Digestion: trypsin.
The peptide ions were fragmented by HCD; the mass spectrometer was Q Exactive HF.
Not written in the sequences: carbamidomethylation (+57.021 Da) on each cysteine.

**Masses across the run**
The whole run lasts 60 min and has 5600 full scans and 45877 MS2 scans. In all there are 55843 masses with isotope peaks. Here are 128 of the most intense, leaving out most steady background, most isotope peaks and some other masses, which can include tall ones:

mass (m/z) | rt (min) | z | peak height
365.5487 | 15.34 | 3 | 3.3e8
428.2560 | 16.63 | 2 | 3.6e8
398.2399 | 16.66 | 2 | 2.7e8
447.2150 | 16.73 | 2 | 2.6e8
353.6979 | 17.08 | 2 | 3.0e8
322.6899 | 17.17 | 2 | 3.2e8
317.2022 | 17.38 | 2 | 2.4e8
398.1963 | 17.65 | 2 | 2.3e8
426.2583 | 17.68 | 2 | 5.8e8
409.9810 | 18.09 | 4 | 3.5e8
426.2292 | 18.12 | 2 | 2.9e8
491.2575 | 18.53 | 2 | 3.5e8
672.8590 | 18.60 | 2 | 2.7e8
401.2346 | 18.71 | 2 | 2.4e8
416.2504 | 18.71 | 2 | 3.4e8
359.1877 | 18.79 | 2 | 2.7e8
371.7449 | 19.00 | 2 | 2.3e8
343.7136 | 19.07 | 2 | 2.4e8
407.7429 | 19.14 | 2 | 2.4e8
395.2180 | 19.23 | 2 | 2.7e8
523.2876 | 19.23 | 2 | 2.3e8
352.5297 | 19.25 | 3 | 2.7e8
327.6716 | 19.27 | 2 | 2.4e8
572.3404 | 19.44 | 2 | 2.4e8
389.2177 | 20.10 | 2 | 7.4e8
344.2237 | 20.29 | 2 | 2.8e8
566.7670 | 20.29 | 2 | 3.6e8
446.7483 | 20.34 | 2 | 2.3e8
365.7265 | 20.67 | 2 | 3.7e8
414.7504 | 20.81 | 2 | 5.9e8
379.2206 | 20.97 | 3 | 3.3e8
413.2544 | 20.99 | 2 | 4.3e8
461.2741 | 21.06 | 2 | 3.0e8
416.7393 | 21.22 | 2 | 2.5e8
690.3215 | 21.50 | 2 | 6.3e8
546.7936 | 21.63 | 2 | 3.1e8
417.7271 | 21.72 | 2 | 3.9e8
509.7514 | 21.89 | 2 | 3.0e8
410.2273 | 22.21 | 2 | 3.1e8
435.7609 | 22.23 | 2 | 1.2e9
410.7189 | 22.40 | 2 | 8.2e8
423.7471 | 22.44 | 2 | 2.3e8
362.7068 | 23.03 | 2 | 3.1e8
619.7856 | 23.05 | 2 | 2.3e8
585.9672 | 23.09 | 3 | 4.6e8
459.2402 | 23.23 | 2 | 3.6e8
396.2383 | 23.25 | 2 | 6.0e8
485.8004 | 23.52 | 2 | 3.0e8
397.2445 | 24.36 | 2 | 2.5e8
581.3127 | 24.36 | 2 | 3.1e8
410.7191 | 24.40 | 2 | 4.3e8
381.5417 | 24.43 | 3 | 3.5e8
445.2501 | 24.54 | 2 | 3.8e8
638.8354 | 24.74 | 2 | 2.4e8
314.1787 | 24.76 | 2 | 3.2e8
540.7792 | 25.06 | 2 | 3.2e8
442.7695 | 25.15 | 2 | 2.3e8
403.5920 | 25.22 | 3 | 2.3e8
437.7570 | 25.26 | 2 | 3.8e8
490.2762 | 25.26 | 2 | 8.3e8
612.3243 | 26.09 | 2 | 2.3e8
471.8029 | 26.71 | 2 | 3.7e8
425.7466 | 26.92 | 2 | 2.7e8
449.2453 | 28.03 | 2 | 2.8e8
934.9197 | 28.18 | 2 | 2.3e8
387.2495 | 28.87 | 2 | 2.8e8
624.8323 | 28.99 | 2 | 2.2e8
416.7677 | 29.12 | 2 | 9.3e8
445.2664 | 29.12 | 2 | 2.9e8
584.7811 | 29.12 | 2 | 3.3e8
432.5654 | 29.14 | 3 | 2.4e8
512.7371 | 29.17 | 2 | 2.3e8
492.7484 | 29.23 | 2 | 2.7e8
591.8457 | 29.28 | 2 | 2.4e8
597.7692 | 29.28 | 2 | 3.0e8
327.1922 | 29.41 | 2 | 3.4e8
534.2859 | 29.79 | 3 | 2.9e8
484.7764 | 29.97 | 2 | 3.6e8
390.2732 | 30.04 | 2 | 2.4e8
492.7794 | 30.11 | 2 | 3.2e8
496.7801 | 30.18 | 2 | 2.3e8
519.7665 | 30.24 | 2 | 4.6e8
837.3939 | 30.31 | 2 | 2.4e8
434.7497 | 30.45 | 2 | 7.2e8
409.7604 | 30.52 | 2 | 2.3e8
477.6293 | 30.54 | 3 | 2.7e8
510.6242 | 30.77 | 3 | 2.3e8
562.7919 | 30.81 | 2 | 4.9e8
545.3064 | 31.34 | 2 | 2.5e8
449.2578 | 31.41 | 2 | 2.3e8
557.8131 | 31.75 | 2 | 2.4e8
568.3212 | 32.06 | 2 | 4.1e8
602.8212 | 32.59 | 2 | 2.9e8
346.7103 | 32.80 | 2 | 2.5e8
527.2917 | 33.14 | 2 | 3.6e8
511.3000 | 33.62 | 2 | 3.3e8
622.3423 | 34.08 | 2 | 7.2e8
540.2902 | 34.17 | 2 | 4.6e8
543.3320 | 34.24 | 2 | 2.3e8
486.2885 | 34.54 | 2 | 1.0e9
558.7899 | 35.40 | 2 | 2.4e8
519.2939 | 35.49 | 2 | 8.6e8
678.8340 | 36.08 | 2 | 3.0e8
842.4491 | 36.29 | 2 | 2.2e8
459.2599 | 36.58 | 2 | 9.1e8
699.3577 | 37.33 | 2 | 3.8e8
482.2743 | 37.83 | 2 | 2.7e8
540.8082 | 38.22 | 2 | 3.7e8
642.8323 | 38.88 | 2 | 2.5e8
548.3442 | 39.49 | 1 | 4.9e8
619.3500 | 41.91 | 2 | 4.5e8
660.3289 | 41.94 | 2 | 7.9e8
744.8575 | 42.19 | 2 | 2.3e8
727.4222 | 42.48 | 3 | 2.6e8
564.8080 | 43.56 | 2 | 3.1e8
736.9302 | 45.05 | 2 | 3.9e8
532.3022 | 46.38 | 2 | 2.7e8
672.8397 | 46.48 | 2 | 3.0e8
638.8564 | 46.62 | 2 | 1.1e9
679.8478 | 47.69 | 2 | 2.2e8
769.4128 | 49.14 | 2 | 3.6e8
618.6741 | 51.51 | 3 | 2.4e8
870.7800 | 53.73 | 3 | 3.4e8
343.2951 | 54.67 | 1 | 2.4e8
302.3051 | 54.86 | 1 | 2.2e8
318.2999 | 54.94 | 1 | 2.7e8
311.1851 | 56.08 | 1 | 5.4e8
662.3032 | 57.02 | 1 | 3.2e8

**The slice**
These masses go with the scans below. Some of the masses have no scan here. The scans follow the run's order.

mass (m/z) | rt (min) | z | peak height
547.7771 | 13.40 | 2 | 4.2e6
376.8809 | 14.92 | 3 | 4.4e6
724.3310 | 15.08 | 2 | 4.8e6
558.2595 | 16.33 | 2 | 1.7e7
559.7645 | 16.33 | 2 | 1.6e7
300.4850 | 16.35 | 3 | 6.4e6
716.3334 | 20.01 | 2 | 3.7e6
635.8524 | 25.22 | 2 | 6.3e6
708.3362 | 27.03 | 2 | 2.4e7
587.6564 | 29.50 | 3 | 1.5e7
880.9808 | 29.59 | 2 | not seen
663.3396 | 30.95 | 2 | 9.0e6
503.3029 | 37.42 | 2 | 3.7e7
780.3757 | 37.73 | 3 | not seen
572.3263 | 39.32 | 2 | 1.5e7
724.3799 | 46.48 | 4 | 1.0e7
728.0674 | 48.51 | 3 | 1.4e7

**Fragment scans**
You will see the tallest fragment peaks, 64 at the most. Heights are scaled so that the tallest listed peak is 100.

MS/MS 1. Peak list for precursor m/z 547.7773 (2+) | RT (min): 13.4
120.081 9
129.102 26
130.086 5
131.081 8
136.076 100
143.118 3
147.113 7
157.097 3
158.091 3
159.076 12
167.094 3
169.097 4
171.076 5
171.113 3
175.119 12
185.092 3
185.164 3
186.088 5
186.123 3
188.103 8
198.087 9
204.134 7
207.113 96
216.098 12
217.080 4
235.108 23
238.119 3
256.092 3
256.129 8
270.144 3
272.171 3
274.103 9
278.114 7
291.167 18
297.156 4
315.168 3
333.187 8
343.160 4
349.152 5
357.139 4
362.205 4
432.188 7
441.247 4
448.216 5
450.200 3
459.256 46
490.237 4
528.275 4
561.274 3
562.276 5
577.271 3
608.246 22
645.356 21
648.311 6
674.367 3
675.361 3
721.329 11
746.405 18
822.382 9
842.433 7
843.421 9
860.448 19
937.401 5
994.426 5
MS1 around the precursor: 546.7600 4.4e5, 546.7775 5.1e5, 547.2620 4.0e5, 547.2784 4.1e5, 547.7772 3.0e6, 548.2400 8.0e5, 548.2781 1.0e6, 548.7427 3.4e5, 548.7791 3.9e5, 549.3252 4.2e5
Top hit: AYNTVSPASGK
Certainty: near certain
Fragment annotation: [(147.113, "y1"), (204.134, "y2"), (291.167, "y3"), (362.205, "y4"), (459.256, "y5"), (645.356, "y7"), (746.405, "y8"), (860.448, "y9"), (235.108, "b2"), (349.152, "b3"), (450.200, "b4"), (129.102, "y1-H2O"), (130.086, "y1-NH3"), (186.123, "y2-H2O"), (441.247, "y5-H2O"), (528.275, "y6-H2O"), (842.433, "y9-H2O"), (843.421, "y9-NH3"), (432.188, "b4-H2O"), (207.113, "a2"), (131.081, "internal AS-CO"), (157.097, "internal SP-CO"), (159.076, "internal AS"), (169.097, "internal PA"), (185.092, "internal SP"), (188.103, "internal NT-CO"), (198.087, "internal NT-H2O"), (216.098, "internal NT"), (238.119, "internal SPA-H2O"), (256.129, "internal SPA"), (278.114, "internal YN"), (297.156, "internal NTV-H2O"), (315.168, "internal NTV"), (343.160, "internal SPAS"), (136.076, "imm Y")]

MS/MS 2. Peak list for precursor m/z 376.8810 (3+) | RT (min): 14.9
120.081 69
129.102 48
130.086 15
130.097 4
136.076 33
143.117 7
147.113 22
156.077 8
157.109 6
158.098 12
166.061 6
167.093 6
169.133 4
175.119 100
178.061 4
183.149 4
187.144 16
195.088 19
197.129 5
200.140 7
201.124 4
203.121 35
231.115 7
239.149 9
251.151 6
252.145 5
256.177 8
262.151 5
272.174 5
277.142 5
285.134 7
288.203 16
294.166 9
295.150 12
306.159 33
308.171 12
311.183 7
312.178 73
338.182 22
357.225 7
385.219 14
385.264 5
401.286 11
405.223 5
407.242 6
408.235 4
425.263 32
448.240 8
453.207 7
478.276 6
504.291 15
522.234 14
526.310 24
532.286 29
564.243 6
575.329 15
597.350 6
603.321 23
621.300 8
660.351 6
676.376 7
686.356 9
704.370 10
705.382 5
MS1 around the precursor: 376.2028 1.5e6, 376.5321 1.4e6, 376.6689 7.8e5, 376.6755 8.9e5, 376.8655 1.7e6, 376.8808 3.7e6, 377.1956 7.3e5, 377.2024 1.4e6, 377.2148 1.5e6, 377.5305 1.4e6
Top hit: VREFATIHR
Certainty: near certain
Fragment annotation: [(175.119, "y1"), (312.178, "y2"), (425.263, "y3"), (526.310, "y4"), (597.350, "y5"), (256.177, "b2"), (385.219, "b3"), (532.286, "b4"), (603.321, "b5"), (704.370, "b6"), (157.109, "y1-H2O"), (294.166, "y2-H2O"), (295.150, "y2-NH3"), (408.235, "y3-NH3"), (239.149, "b2-NH3"), (120.081, "b2-NH3^2+"), (686.356, "b6-H2O"), (357.225, "a3"), (504.291, "a4"), (575.329, "a5"), (676.376, "a6"), (251.151, "internal IH")]

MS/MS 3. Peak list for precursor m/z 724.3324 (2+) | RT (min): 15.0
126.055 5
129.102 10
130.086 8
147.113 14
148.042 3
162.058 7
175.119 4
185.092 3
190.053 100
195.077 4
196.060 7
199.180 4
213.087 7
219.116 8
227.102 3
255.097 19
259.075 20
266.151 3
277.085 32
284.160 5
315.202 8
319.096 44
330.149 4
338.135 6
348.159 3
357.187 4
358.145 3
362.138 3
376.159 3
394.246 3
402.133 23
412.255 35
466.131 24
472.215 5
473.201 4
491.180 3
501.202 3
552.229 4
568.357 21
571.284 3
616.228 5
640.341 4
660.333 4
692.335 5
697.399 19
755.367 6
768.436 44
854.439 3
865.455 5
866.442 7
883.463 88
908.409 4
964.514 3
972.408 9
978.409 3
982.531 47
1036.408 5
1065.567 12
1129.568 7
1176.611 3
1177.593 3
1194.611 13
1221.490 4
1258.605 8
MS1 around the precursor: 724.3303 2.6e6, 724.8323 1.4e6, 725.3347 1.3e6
Top hit: [Acetyl]-M[Oxidation]EM[Oxidation]VDAERPPAK
Certainty: near certain
Fragment annotation: [(147.113, "y1"), (315.202, "y3"), (412.255, "y4"), (568.357, "y5"), (697.399, "y6"), (768.436, "y7"), (883.463, "y8"), (982.531, "y9"), (1129.568, "y10"), (1258.605, "y11"), (190.053, "b1"), (319.096, "b2"), (466.131, "b3"), (1036.408, "b8"), (129.102, "y1-H2O"), (130.086, "y1-NH3"), (394.246, "y4-H2O"), (865.455, "y8-H2O"), (866.442, "y8-NH3"), (964.514, "y9-H2O"), (1065.567, "y10-CH4SO"), (1194.611, "y11-CH4SO"), (255.097, "b2-CH4SO"), (402.133, "b3-CH4SO"), (501.202, "b4-CH4SO"), (616.228, "b5-CH4SO"), (972.408, "b8-CH4SO"), (162.058, "a1"), (692.335, "precursor-CH4SO^2+"), (259.075, "internal EM[Oxidation]-H2O"), (266.151, "internal PPA"), (277.085, "internal EM[Oxidation]"), (357.187, "internal AER"), (362.138, "internal M[Oxidation]VD"), (472.215, "internal DAER"), (491.180, "internal EM[Oxidation]VD")]

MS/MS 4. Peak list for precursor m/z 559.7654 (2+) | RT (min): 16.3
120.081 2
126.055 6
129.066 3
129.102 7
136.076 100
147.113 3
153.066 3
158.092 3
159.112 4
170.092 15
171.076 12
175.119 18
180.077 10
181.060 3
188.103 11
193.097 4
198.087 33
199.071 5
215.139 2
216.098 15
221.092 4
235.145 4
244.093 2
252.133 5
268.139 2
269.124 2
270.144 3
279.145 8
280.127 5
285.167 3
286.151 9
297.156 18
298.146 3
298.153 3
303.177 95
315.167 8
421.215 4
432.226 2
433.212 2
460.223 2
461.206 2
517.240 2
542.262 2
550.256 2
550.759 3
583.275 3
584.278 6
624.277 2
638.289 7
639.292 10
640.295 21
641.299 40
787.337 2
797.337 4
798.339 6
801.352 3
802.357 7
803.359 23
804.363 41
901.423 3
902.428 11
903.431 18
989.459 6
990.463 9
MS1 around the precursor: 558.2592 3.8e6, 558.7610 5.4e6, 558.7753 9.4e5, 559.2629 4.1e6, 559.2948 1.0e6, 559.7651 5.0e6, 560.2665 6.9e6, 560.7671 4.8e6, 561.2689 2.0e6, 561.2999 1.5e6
Top hit: QSVYGYDQR via the M+3 peak
Certainty: near certain
Fragment annotation: [(175.119, "y1"), (303.177, "y2"), (638.289, "y5"), (801.352, "y6"), (216.098, "b2"), (315.167, "b3"), (158.092, "y1-NH3"), (285.167, "y2-H2O"), (286.151, "y2-NH3"), (198.087, "b2-H2O"), (199.071, "b2-NH3"), (297.156, "b3-H2O"), (460.223, "b4-H2O"), (461.206, "b4-NH3"), (517.240, "b5-H2O"), (188.103, "a2"), (193.097, "internal YG-CO"), (221.092, "internal YG"), (244.093, "internal DQ"), (136.076, "imm Y"), (639.292, "y5 13C"), (640.295, "y5 13C2"), (641.299, "y5 13C3"), (802.357, "y6 13C"), (803.359, "y6 13C2"), (804.363, "y6 13C3")]

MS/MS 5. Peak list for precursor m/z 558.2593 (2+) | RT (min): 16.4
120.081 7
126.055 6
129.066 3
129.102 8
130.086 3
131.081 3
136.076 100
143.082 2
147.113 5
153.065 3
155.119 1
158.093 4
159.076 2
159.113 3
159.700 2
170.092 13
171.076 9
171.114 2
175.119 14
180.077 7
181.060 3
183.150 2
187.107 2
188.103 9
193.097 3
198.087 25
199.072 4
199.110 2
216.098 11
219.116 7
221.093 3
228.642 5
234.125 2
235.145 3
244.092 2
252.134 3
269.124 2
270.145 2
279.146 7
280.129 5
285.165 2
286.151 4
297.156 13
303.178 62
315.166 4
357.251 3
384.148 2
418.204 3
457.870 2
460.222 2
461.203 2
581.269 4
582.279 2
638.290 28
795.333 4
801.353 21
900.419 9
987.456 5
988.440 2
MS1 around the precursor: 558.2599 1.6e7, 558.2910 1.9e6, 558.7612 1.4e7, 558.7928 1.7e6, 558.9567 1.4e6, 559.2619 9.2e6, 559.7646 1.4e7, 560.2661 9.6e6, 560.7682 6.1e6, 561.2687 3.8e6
Top hit: QSVYGYDQR
Certainty: near certain
Fragment annotation: [(175.119, "y1"), (303.178, "y2"), (418.204, "y3"), (581.269, "y4"), (638.290, "y5"), (801.353, "y6"), (900.419, "y7"), (987.456, "y8"), (216.098, "b2"), (315.166, "b3"), (158.093, "y1-NH3"), (285.165, "y2-H2O"), (286.151, "y2-NH3"), (198.087, "b2-H2O"), (199.072, "b2-NH3"), (297.156, "b3-H2O"), (460.222, "b4-H2O"), (461.203, "b4-NH3"), (795.333, "b7-H2O"), (188.103, "a2"), (159.113, "internal SV-CO"), (187.107, "internal SV"), (193.097, "internal YG-CO"), (221.093, "internal YG"), (244.092, "internal DQ"), (136.076, "imm Y")]

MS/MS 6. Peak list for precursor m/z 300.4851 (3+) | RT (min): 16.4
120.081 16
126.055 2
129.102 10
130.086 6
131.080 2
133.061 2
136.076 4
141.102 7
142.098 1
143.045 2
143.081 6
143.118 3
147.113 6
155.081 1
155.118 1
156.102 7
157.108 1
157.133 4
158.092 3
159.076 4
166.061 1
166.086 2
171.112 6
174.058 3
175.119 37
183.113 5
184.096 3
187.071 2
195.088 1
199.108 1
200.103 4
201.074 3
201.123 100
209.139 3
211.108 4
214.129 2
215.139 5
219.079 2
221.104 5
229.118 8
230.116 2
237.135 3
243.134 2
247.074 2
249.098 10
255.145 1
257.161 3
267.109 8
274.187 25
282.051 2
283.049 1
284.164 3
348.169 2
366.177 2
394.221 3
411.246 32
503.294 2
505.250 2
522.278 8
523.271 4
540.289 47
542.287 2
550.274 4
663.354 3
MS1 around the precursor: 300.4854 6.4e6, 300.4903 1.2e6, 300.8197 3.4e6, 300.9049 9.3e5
Top hit: MDIEHVR
Certainty: near certain
Fragment annotation: [(175.119, "y1"), (274.187, "y2"), (411.246, "y3"), (540.289, "y4"), (247.074, "b2"), (157.108, "y1-H2O"), (158.092, "y1-NH3"), (257.161, "y2-NH3"), (394.221, "y3-NH3"), (522.278, "y4-H2O"), (219.079, "a2"), (348.169, "internal EHV-H2O"), (366.177, "internal EHV")]

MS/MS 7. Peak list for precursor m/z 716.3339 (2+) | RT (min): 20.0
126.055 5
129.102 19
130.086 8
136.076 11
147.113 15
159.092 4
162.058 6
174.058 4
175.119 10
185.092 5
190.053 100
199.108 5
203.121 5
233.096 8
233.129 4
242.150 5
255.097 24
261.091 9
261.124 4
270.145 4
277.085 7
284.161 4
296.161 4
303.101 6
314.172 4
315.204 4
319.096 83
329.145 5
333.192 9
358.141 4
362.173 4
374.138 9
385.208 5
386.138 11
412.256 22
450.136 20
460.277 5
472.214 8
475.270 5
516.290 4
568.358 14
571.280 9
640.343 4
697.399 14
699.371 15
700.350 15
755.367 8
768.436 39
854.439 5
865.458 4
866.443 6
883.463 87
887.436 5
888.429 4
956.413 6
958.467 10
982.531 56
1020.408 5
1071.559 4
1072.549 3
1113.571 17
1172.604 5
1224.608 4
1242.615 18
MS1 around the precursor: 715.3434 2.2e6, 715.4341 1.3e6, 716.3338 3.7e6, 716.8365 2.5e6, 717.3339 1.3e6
Against scan 3, the neutral mass is about 16.00 Da lighter. The peaks in common include that scan's y1, y3, y4, y5, y6, y7, y8 and y9. Moved by the same mass: that scan's b3 to 450.136, b8 to 1020.408, y10 to 1113.571, y11 to 1242.615.
Top hit: [Acetyl]-M[Oxidation]EMVDAERPPAK
Certainty: near certain
Fragment annotation: [(147.113, "y1"), (315.204, "y3"), (412.256, "y4"), (568.358, "y5"), (697.399, "y6"), (768.436, "y7"), (883.463, "y8"), (982.531, "y9"), (1113.571, "y10"), (1242.615, "y11"), (190.053, "b1"), (319.096, "b2"), (450.136, "b3"), (1020.408, "b8"), (129.102, "y1-H2O"), (130.086, "y1-NH3"), (865.458, "y8-H2O"), (866.443, "y8-NH3"), (1224.608, "y11-H2O"), (255.097, "b2-CH4SO"), (386.138, "b3-CH4SO"), (956.413, "b8-CH4SO"), (162.058, "a1"), (233.096, "internal EM-CO"), (261.091, "internal EM"), (472.214, "internal DAER")]

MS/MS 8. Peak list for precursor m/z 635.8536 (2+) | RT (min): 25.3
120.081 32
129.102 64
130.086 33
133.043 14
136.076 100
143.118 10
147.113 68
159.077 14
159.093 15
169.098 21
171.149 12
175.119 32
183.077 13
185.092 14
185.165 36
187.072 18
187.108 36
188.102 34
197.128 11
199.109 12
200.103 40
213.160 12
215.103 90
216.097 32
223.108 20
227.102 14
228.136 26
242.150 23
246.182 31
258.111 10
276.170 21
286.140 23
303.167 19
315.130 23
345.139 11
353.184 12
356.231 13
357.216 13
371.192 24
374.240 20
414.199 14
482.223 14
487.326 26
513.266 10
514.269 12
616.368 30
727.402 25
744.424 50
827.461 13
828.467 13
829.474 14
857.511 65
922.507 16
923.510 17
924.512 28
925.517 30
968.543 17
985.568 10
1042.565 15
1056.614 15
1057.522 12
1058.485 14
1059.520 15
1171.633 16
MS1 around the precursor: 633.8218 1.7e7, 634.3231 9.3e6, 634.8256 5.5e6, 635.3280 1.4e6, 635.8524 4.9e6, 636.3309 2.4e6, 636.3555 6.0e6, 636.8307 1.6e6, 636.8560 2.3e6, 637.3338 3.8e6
Top hit: VDAQLQELQVK
Certainty: near certain
Fragment annotation: [(147.113, "y1"), (246.182, "y2"), (374.240, "y3"), (487.326, "y4"), (616.368, "y5"), (744.424, "y6"), (857.511, "y7"), (985.568, "y8"), (1056.614, "y9"), (1171.633, "y10"), (215.103, "b2"), (286.140, "b3"), (414.199, "b4"), (129.102, "y1-H2O"), (130.086, "y1-NH3"), (356.231, "y3-H2O"), (357.216, "y3-NH3"), (727.402, "y6-NH3"), (968.543, "y8-NH3"), (187.108, "a2"), (315.130, "internal DAQ"), (353.184, "internal LQE-H2O"), (371.192, "internal LQE")]

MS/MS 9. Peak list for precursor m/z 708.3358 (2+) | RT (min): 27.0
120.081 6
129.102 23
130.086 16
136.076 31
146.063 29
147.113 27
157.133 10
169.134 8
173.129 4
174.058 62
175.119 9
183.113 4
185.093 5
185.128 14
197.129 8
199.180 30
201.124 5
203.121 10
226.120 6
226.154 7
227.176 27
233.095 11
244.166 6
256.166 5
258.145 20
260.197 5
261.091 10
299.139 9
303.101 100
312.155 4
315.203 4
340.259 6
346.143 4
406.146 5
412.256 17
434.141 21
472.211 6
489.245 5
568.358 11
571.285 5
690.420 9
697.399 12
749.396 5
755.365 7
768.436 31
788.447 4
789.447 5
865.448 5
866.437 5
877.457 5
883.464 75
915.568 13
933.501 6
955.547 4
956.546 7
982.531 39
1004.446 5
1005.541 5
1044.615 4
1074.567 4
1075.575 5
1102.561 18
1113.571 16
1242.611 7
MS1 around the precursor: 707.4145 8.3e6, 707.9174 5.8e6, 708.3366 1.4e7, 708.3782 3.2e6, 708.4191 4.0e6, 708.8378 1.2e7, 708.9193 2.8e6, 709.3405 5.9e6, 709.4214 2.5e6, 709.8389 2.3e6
Compared with scan 7, the neutral mass is about 16.00 Da lighter. The peaks in common include that scan's y4, y5, y6, y7, y8, y9, y10 and y11. Moved by the same mass: that scan's b1 to 174.058, b2 to 303.101, b3 to 434.141.
Top hit: [Acetyl]-MEMVDAERPPAK
Certainty: near certain
Fragment annotation: [(147.113, "y1"), (315.203, "y3"), (412.256, "y4"), (568.358, "y5"), (697.399, "y6"), (768.436, "y7"), (883.464, "y8"), (982.531, "y9"), (1113.571, "y10"), (1242.611, "y11"), (174.058, "b1"), (303.101, "b2"), (434.141, "b3"), (129.102, "y1-H2O"), (130.086, "y1-NH3"), (201.124, "y2-NH3"), (865.448, "y8-H2O"), (866.437, "y8-NH3"), (146.063, "a1"), (406.146, "a3"), (233.095, "internal EM-CO"), (261.091, "internal EM"), (346.143, "internal MVD")]

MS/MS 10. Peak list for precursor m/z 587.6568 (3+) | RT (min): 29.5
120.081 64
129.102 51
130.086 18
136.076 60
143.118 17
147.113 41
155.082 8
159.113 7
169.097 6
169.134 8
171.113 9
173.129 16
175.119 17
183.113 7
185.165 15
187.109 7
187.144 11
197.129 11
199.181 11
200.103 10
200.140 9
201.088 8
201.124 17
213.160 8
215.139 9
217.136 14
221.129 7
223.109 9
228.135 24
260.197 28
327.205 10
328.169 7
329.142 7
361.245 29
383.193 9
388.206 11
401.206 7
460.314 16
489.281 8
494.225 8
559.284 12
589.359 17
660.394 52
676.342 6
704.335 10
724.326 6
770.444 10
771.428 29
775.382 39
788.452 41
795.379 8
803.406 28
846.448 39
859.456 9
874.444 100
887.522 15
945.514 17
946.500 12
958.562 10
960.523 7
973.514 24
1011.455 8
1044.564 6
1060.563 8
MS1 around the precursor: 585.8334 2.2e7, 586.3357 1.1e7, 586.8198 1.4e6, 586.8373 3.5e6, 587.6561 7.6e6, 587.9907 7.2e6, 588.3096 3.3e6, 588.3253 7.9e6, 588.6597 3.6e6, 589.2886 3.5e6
Top hit: VSDRTPFAVQAEVTLK
Certainty: near certain
Fragment annotation: [(147.113, "y1"), (260.197, "y2"), (361.245, "y3"), (460.314, "y4"), (589.359, "y5"), (660.394, "y6"), (788.452, "y7"), (887.522, "y8"), (958.562, "y9"), (187.109, "b2"), (559.284, "b5"), (803.406, "b7"), (874.444, "b8"), (973.514, "b9"), (129.102, "y1-H2O"), (130.086, "y1-NH3"), (770.444, "y7-H2O"), (771.428, "y7-NH3"), (169.097, "b2-H2O"), (159.113, "a2"), (846.448, "a8"), (945.514, "a9"), (143.118, "internal AV-CO"), (171.113, "internal AV"), (173.129, "internal VT-CO"), (183.113, "internal VT-H2O"), (187.144, "internal TL-CO"), (197.129, "internal TL-H2O"), (200.103, "internal QA"), (200.140, "internal VQ-CO"), (201.088, "internal AE"), (201.124, "internal VT"), (215.139, "internal TL"), (228.135, "internal VQ"), (401.206, "internal AEVT"), (120.081, "imm F")]

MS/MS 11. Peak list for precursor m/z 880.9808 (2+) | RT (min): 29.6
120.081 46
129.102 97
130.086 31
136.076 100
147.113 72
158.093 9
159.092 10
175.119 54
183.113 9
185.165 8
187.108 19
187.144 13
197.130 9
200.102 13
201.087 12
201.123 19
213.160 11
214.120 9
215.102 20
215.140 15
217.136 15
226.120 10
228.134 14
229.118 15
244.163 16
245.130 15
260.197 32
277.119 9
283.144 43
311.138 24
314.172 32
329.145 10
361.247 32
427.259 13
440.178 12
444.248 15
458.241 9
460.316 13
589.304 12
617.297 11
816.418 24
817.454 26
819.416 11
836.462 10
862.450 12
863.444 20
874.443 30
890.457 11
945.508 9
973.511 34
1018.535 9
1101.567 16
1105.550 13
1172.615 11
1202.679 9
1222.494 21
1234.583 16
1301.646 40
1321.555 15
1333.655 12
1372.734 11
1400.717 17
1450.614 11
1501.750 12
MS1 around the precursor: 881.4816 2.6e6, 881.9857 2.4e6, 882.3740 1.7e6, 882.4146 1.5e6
The same neutral mass as scan 10, in a different charge state and at about the same time. Shared peaks include scan 10's b2, b8, b9, y1, y2, y3 and y4.
Top hit: VSDRTPFAVQAEVTLK
Certainty: near certain
Fragment annotation: [(147.113, "y1"), (260.197, "y2"), (361.247, "y3"), (460.316, "y4"), (1202.679, "y11"), (187.108, "b2"), (458.241, "b4"), (874.443, "b8"), (973.511, "b9"), (1101.567, "b10"), (1172.615, "b11"), (1301.646, "b12"), (1400.717, "b13"), (1501.750, "b14"), (129.102, "y1-H2O"), (130.086, "y1-NH3"), (311.138, "internal QAE-H2O"), (329.145, "internal QAE"), (120.081, "imm F")]

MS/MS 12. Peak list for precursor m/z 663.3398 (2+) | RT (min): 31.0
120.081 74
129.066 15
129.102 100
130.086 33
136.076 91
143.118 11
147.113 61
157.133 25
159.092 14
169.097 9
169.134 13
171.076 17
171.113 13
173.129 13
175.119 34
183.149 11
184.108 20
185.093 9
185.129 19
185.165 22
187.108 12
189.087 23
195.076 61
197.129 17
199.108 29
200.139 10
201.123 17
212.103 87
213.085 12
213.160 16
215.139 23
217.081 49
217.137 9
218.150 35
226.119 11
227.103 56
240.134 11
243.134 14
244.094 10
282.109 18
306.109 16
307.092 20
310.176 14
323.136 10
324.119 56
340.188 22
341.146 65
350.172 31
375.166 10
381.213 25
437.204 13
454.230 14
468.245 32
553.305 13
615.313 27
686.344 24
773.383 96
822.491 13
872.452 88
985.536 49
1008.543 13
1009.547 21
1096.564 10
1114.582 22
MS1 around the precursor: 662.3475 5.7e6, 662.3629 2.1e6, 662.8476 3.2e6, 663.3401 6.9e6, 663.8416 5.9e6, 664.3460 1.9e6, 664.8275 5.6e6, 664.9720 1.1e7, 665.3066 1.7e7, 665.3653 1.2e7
Top hit: NPEIVSAFSYAK
Certainty: near certain
Fragment annotation: [(147.113, "y1"), (218.150, "y2"), (381.213, "y3"), (468.245, "y4"), (615.313, "y5"), (686.344, "y6"), (773.383, "y7"), (872.452, "y8"), (985.536, "y9"), (1114.582, "y10"), (212.103, "b2"), (341.146, "b3"), (454.230, "b4"), (129.102, "y1-H2O"), (130.086, "y1-NH3"), (200.139, "y2-H2O"), (201.123, "y2-NH3"), (1096.564, "y10-H2O"), (195.076, "b2-NH3"), (323.136, "b3-H2O"), (324.119, "b3-NH3"), (437.204, "b4-NH3"), (184.108, "a2"), (169.097, "internal VS-H2O"), (185.165, "internal IV-CO"), (187.108, "internal VS"), (199.108, "internal PE-CO"), (213.160, "internal IV"), (215.139, "internal EI-CO"), (227.103, "internal PE"), (243.134, "internal EI"), (340.188, "internal PEI"), (120.081, "imm F"), (136.076, "imm Y")]

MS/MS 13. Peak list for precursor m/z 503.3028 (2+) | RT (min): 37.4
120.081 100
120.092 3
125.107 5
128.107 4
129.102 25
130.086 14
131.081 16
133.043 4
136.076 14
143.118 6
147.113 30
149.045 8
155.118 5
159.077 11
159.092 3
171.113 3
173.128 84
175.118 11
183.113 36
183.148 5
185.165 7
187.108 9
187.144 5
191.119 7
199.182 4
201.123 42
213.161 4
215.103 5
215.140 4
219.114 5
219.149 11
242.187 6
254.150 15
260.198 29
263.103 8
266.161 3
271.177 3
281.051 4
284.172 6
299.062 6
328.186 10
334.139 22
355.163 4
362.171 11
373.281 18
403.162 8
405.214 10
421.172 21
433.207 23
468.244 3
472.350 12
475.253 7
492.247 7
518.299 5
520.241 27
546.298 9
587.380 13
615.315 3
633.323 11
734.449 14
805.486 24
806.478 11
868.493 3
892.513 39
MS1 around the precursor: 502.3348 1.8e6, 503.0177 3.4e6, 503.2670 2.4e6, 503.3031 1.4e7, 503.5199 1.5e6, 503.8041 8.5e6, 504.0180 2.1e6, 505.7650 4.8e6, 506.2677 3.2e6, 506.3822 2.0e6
Top hit: LSVDAFLIK
Certainty: likely
Fragment annotation: [(147.113, "y1"), (260.198, "y2"), (373.281, "y3"), (805.486, "y7"), (892.513, "y8"), (201.123, "b2"), (633.323, "b6"), (129.102, "y1-H2O"), (130.086, "y1-NH3"), (242.187, "y2-H2O"), (183.113, "b2-H2O"), (468.244, "b5-H2O"), (615.315, "b6-H2O"), (173.128, "a2"), (187.108, "internal SV"), (191.119, "internal AF-CO"), (215.103, "internal VD"), (219.114, "internal AF"), (334.139, "internal DAF"), (433.207, "internal VDAF"), (120.081, "imm F")]

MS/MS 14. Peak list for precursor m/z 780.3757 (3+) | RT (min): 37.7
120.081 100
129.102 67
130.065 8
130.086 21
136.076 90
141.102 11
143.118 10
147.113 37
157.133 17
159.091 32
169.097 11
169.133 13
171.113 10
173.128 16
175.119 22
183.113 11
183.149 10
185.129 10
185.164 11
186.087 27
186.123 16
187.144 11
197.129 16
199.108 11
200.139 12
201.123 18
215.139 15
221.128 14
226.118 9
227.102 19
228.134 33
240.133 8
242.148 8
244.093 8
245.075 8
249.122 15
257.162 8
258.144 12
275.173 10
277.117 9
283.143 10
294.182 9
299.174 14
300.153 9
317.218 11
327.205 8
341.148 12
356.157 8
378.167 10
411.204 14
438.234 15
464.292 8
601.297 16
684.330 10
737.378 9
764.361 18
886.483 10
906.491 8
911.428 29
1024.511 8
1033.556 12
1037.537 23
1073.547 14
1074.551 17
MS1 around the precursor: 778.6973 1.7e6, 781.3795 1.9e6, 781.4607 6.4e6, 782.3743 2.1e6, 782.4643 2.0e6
Top hit: INVENNLADENSIFYYYQK via the M+2 peak
Certainty: near certain
Fragment annotation: [(147.113, "y1"), (275.173, "y2"), (438.234, "y3"), (601.297, "y4"), (764.361, "y5"), (911.428, "y6"), (1024.511, "y7"), (228.134, "b2"), (327.205, "b3"), (684.330, "b6"), (129.102, "y1-H2O"), (130.086, "y1-NH3"), (257.162, "y2-H2O"), (258.144, "y2-NH3"), (200.139, "a2"), (300.153, "internal LAD"), (120.081, "imm F"), (136.076, "imm Y")]

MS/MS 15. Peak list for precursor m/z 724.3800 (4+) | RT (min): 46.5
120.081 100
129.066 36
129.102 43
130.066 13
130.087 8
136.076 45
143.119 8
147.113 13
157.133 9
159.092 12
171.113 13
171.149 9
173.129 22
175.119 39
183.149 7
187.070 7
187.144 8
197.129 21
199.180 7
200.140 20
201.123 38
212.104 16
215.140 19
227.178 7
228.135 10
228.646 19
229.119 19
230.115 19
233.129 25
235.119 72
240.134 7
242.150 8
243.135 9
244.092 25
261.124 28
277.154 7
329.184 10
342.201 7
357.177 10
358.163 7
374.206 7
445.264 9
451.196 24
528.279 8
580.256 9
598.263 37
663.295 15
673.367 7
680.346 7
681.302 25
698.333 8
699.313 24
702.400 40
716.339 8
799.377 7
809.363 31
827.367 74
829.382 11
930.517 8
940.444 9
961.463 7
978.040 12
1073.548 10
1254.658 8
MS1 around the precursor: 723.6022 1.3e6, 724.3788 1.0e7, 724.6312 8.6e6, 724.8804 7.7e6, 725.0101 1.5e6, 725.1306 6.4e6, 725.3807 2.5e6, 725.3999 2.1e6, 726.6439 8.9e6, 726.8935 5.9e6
Top hit: HPSEFTQIGADIEVVVLEIDKENRR
Certainty: very likely
Fragment annotation: [(175.119, "y1"), (445.264, "y3"), (702.400, "y5"), (930.517, "y7"), (978.040, "y17^2+"), (235.119, "b2"), (451.196, "b4"), (598.263, "b5"), (699.313, "b6"), (827.367, "b7"), (940.444, "b8"), (580.256, "b5-H2O"), (681.302, "b6-H2O"), (809.363, "b7-H2O"), (799.377, "a7"), (129.066, "internal GA"), (143.119, "internal IG-CO"), (171.113, "internal IG"), (187.070, "internal AD"), (201.123, "internal DI-CO"), (212.104, "internal TQ-H2O"), (215.140, "internal IE-CO"), (229.119, "internal DI"), (230.115, "internal TQ"), (242.150, "internal QI"), (243.135, "internal IE"), (244.092, "internal EN"), (342.201, "internal IEV"), (357.177, "internal IGAD"), (358.163, "internal DIE"), (120.081, "imm F")]

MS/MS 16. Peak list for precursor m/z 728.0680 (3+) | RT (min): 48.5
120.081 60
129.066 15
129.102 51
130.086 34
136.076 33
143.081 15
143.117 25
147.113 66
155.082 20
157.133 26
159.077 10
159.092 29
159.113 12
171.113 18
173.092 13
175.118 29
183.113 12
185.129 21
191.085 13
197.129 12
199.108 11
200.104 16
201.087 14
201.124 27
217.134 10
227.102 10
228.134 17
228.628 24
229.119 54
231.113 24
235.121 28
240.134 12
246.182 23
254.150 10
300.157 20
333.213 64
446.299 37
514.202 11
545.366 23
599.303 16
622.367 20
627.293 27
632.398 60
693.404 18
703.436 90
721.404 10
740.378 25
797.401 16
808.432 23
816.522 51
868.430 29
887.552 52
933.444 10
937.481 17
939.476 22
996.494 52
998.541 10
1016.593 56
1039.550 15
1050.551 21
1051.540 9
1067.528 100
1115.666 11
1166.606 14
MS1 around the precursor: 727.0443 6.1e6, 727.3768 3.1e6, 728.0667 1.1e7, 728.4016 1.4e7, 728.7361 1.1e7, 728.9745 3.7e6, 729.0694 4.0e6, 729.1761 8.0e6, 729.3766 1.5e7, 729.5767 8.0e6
Top hit: SMTGHLLGAAGAVEAIASVLSVK
Certainty: near certain
Fragment annotation: [(147.113, "y1"), (246.182, "y2"), (333.213, "y3"), (446.299, "y4"), (545.366, "y5"), (632.398, "y6"), (703.436, "y7"), (816.522, "y8"), (887.552, "y9"), (1016.593, "y10"), (1115.666, "y11"), (622.367, "y13^2+"), (693.404, "y15^2+"), (514.202, "b5"), (627.293, "b6"), (740.378, "b7"), (797.401, "b8"), (868.430, "b9"), (939.476, "b10"), (996.494, "b11"), (1067.528, "b12"), (1166.606, "b13"), (129.102, "y1-H2O"), (130.086, "y1-NH3"), (191.085, "a2"), (129.066, "internal GA"), (143.081, "internal AA"), (143.117, "internal LG-CO"), (157.133, "internal AI-CO"), (159.077, "internal TG"), (171.113, "internal LG"), (173.092, "internal EA-CO"), (183.113, "internal LS-H2O"), (185.129, "internal AI"), (200.104, "internal GAA"), (201.087, "internal EA"), (201.124, "internal LS"), (228.134, "internal GAV"), (229.119, "internal VE"), (300.157, "internal AVE")]

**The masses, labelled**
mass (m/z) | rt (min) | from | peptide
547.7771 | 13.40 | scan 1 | AYNTVSPASGK
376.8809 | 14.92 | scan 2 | VREFATIHR
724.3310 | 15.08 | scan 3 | [Acetyl]-M[Oxidation]EM[Oxidation]VDAERPPAK
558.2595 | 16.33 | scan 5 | QSVYGYDQR
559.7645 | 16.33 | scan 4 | QSVYGYDQR via the M+3 peak
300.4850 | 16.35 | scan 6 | MDIEHVR
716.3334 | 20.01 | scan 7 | [Acetyl]-M[Oxidation]EMVDAERPPAK
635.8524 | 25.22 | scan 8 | VDAQLQELQVK
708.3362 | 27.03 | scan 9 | [Acetyl]-MEMVDAERPPAK
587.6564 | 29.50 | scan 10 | VSDRTPFAVQAEVTLK
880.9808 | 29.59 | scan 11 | VSDRTPFAVQAEVTLK
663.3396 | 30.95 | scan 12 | NPEIVSAFSYAK
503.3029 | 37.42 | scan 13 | LSVDAFLIK (uncertain)
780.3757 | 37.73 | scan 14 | INVENNLADENSIFYYYQK via the M+2 peak
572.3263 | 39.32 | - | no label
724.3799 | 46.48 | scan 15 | HPSEFTQIGADIEVVVLEIDKENRR
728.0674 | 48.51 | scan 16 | SMTGHLLGAAGAVEAIASVLSVK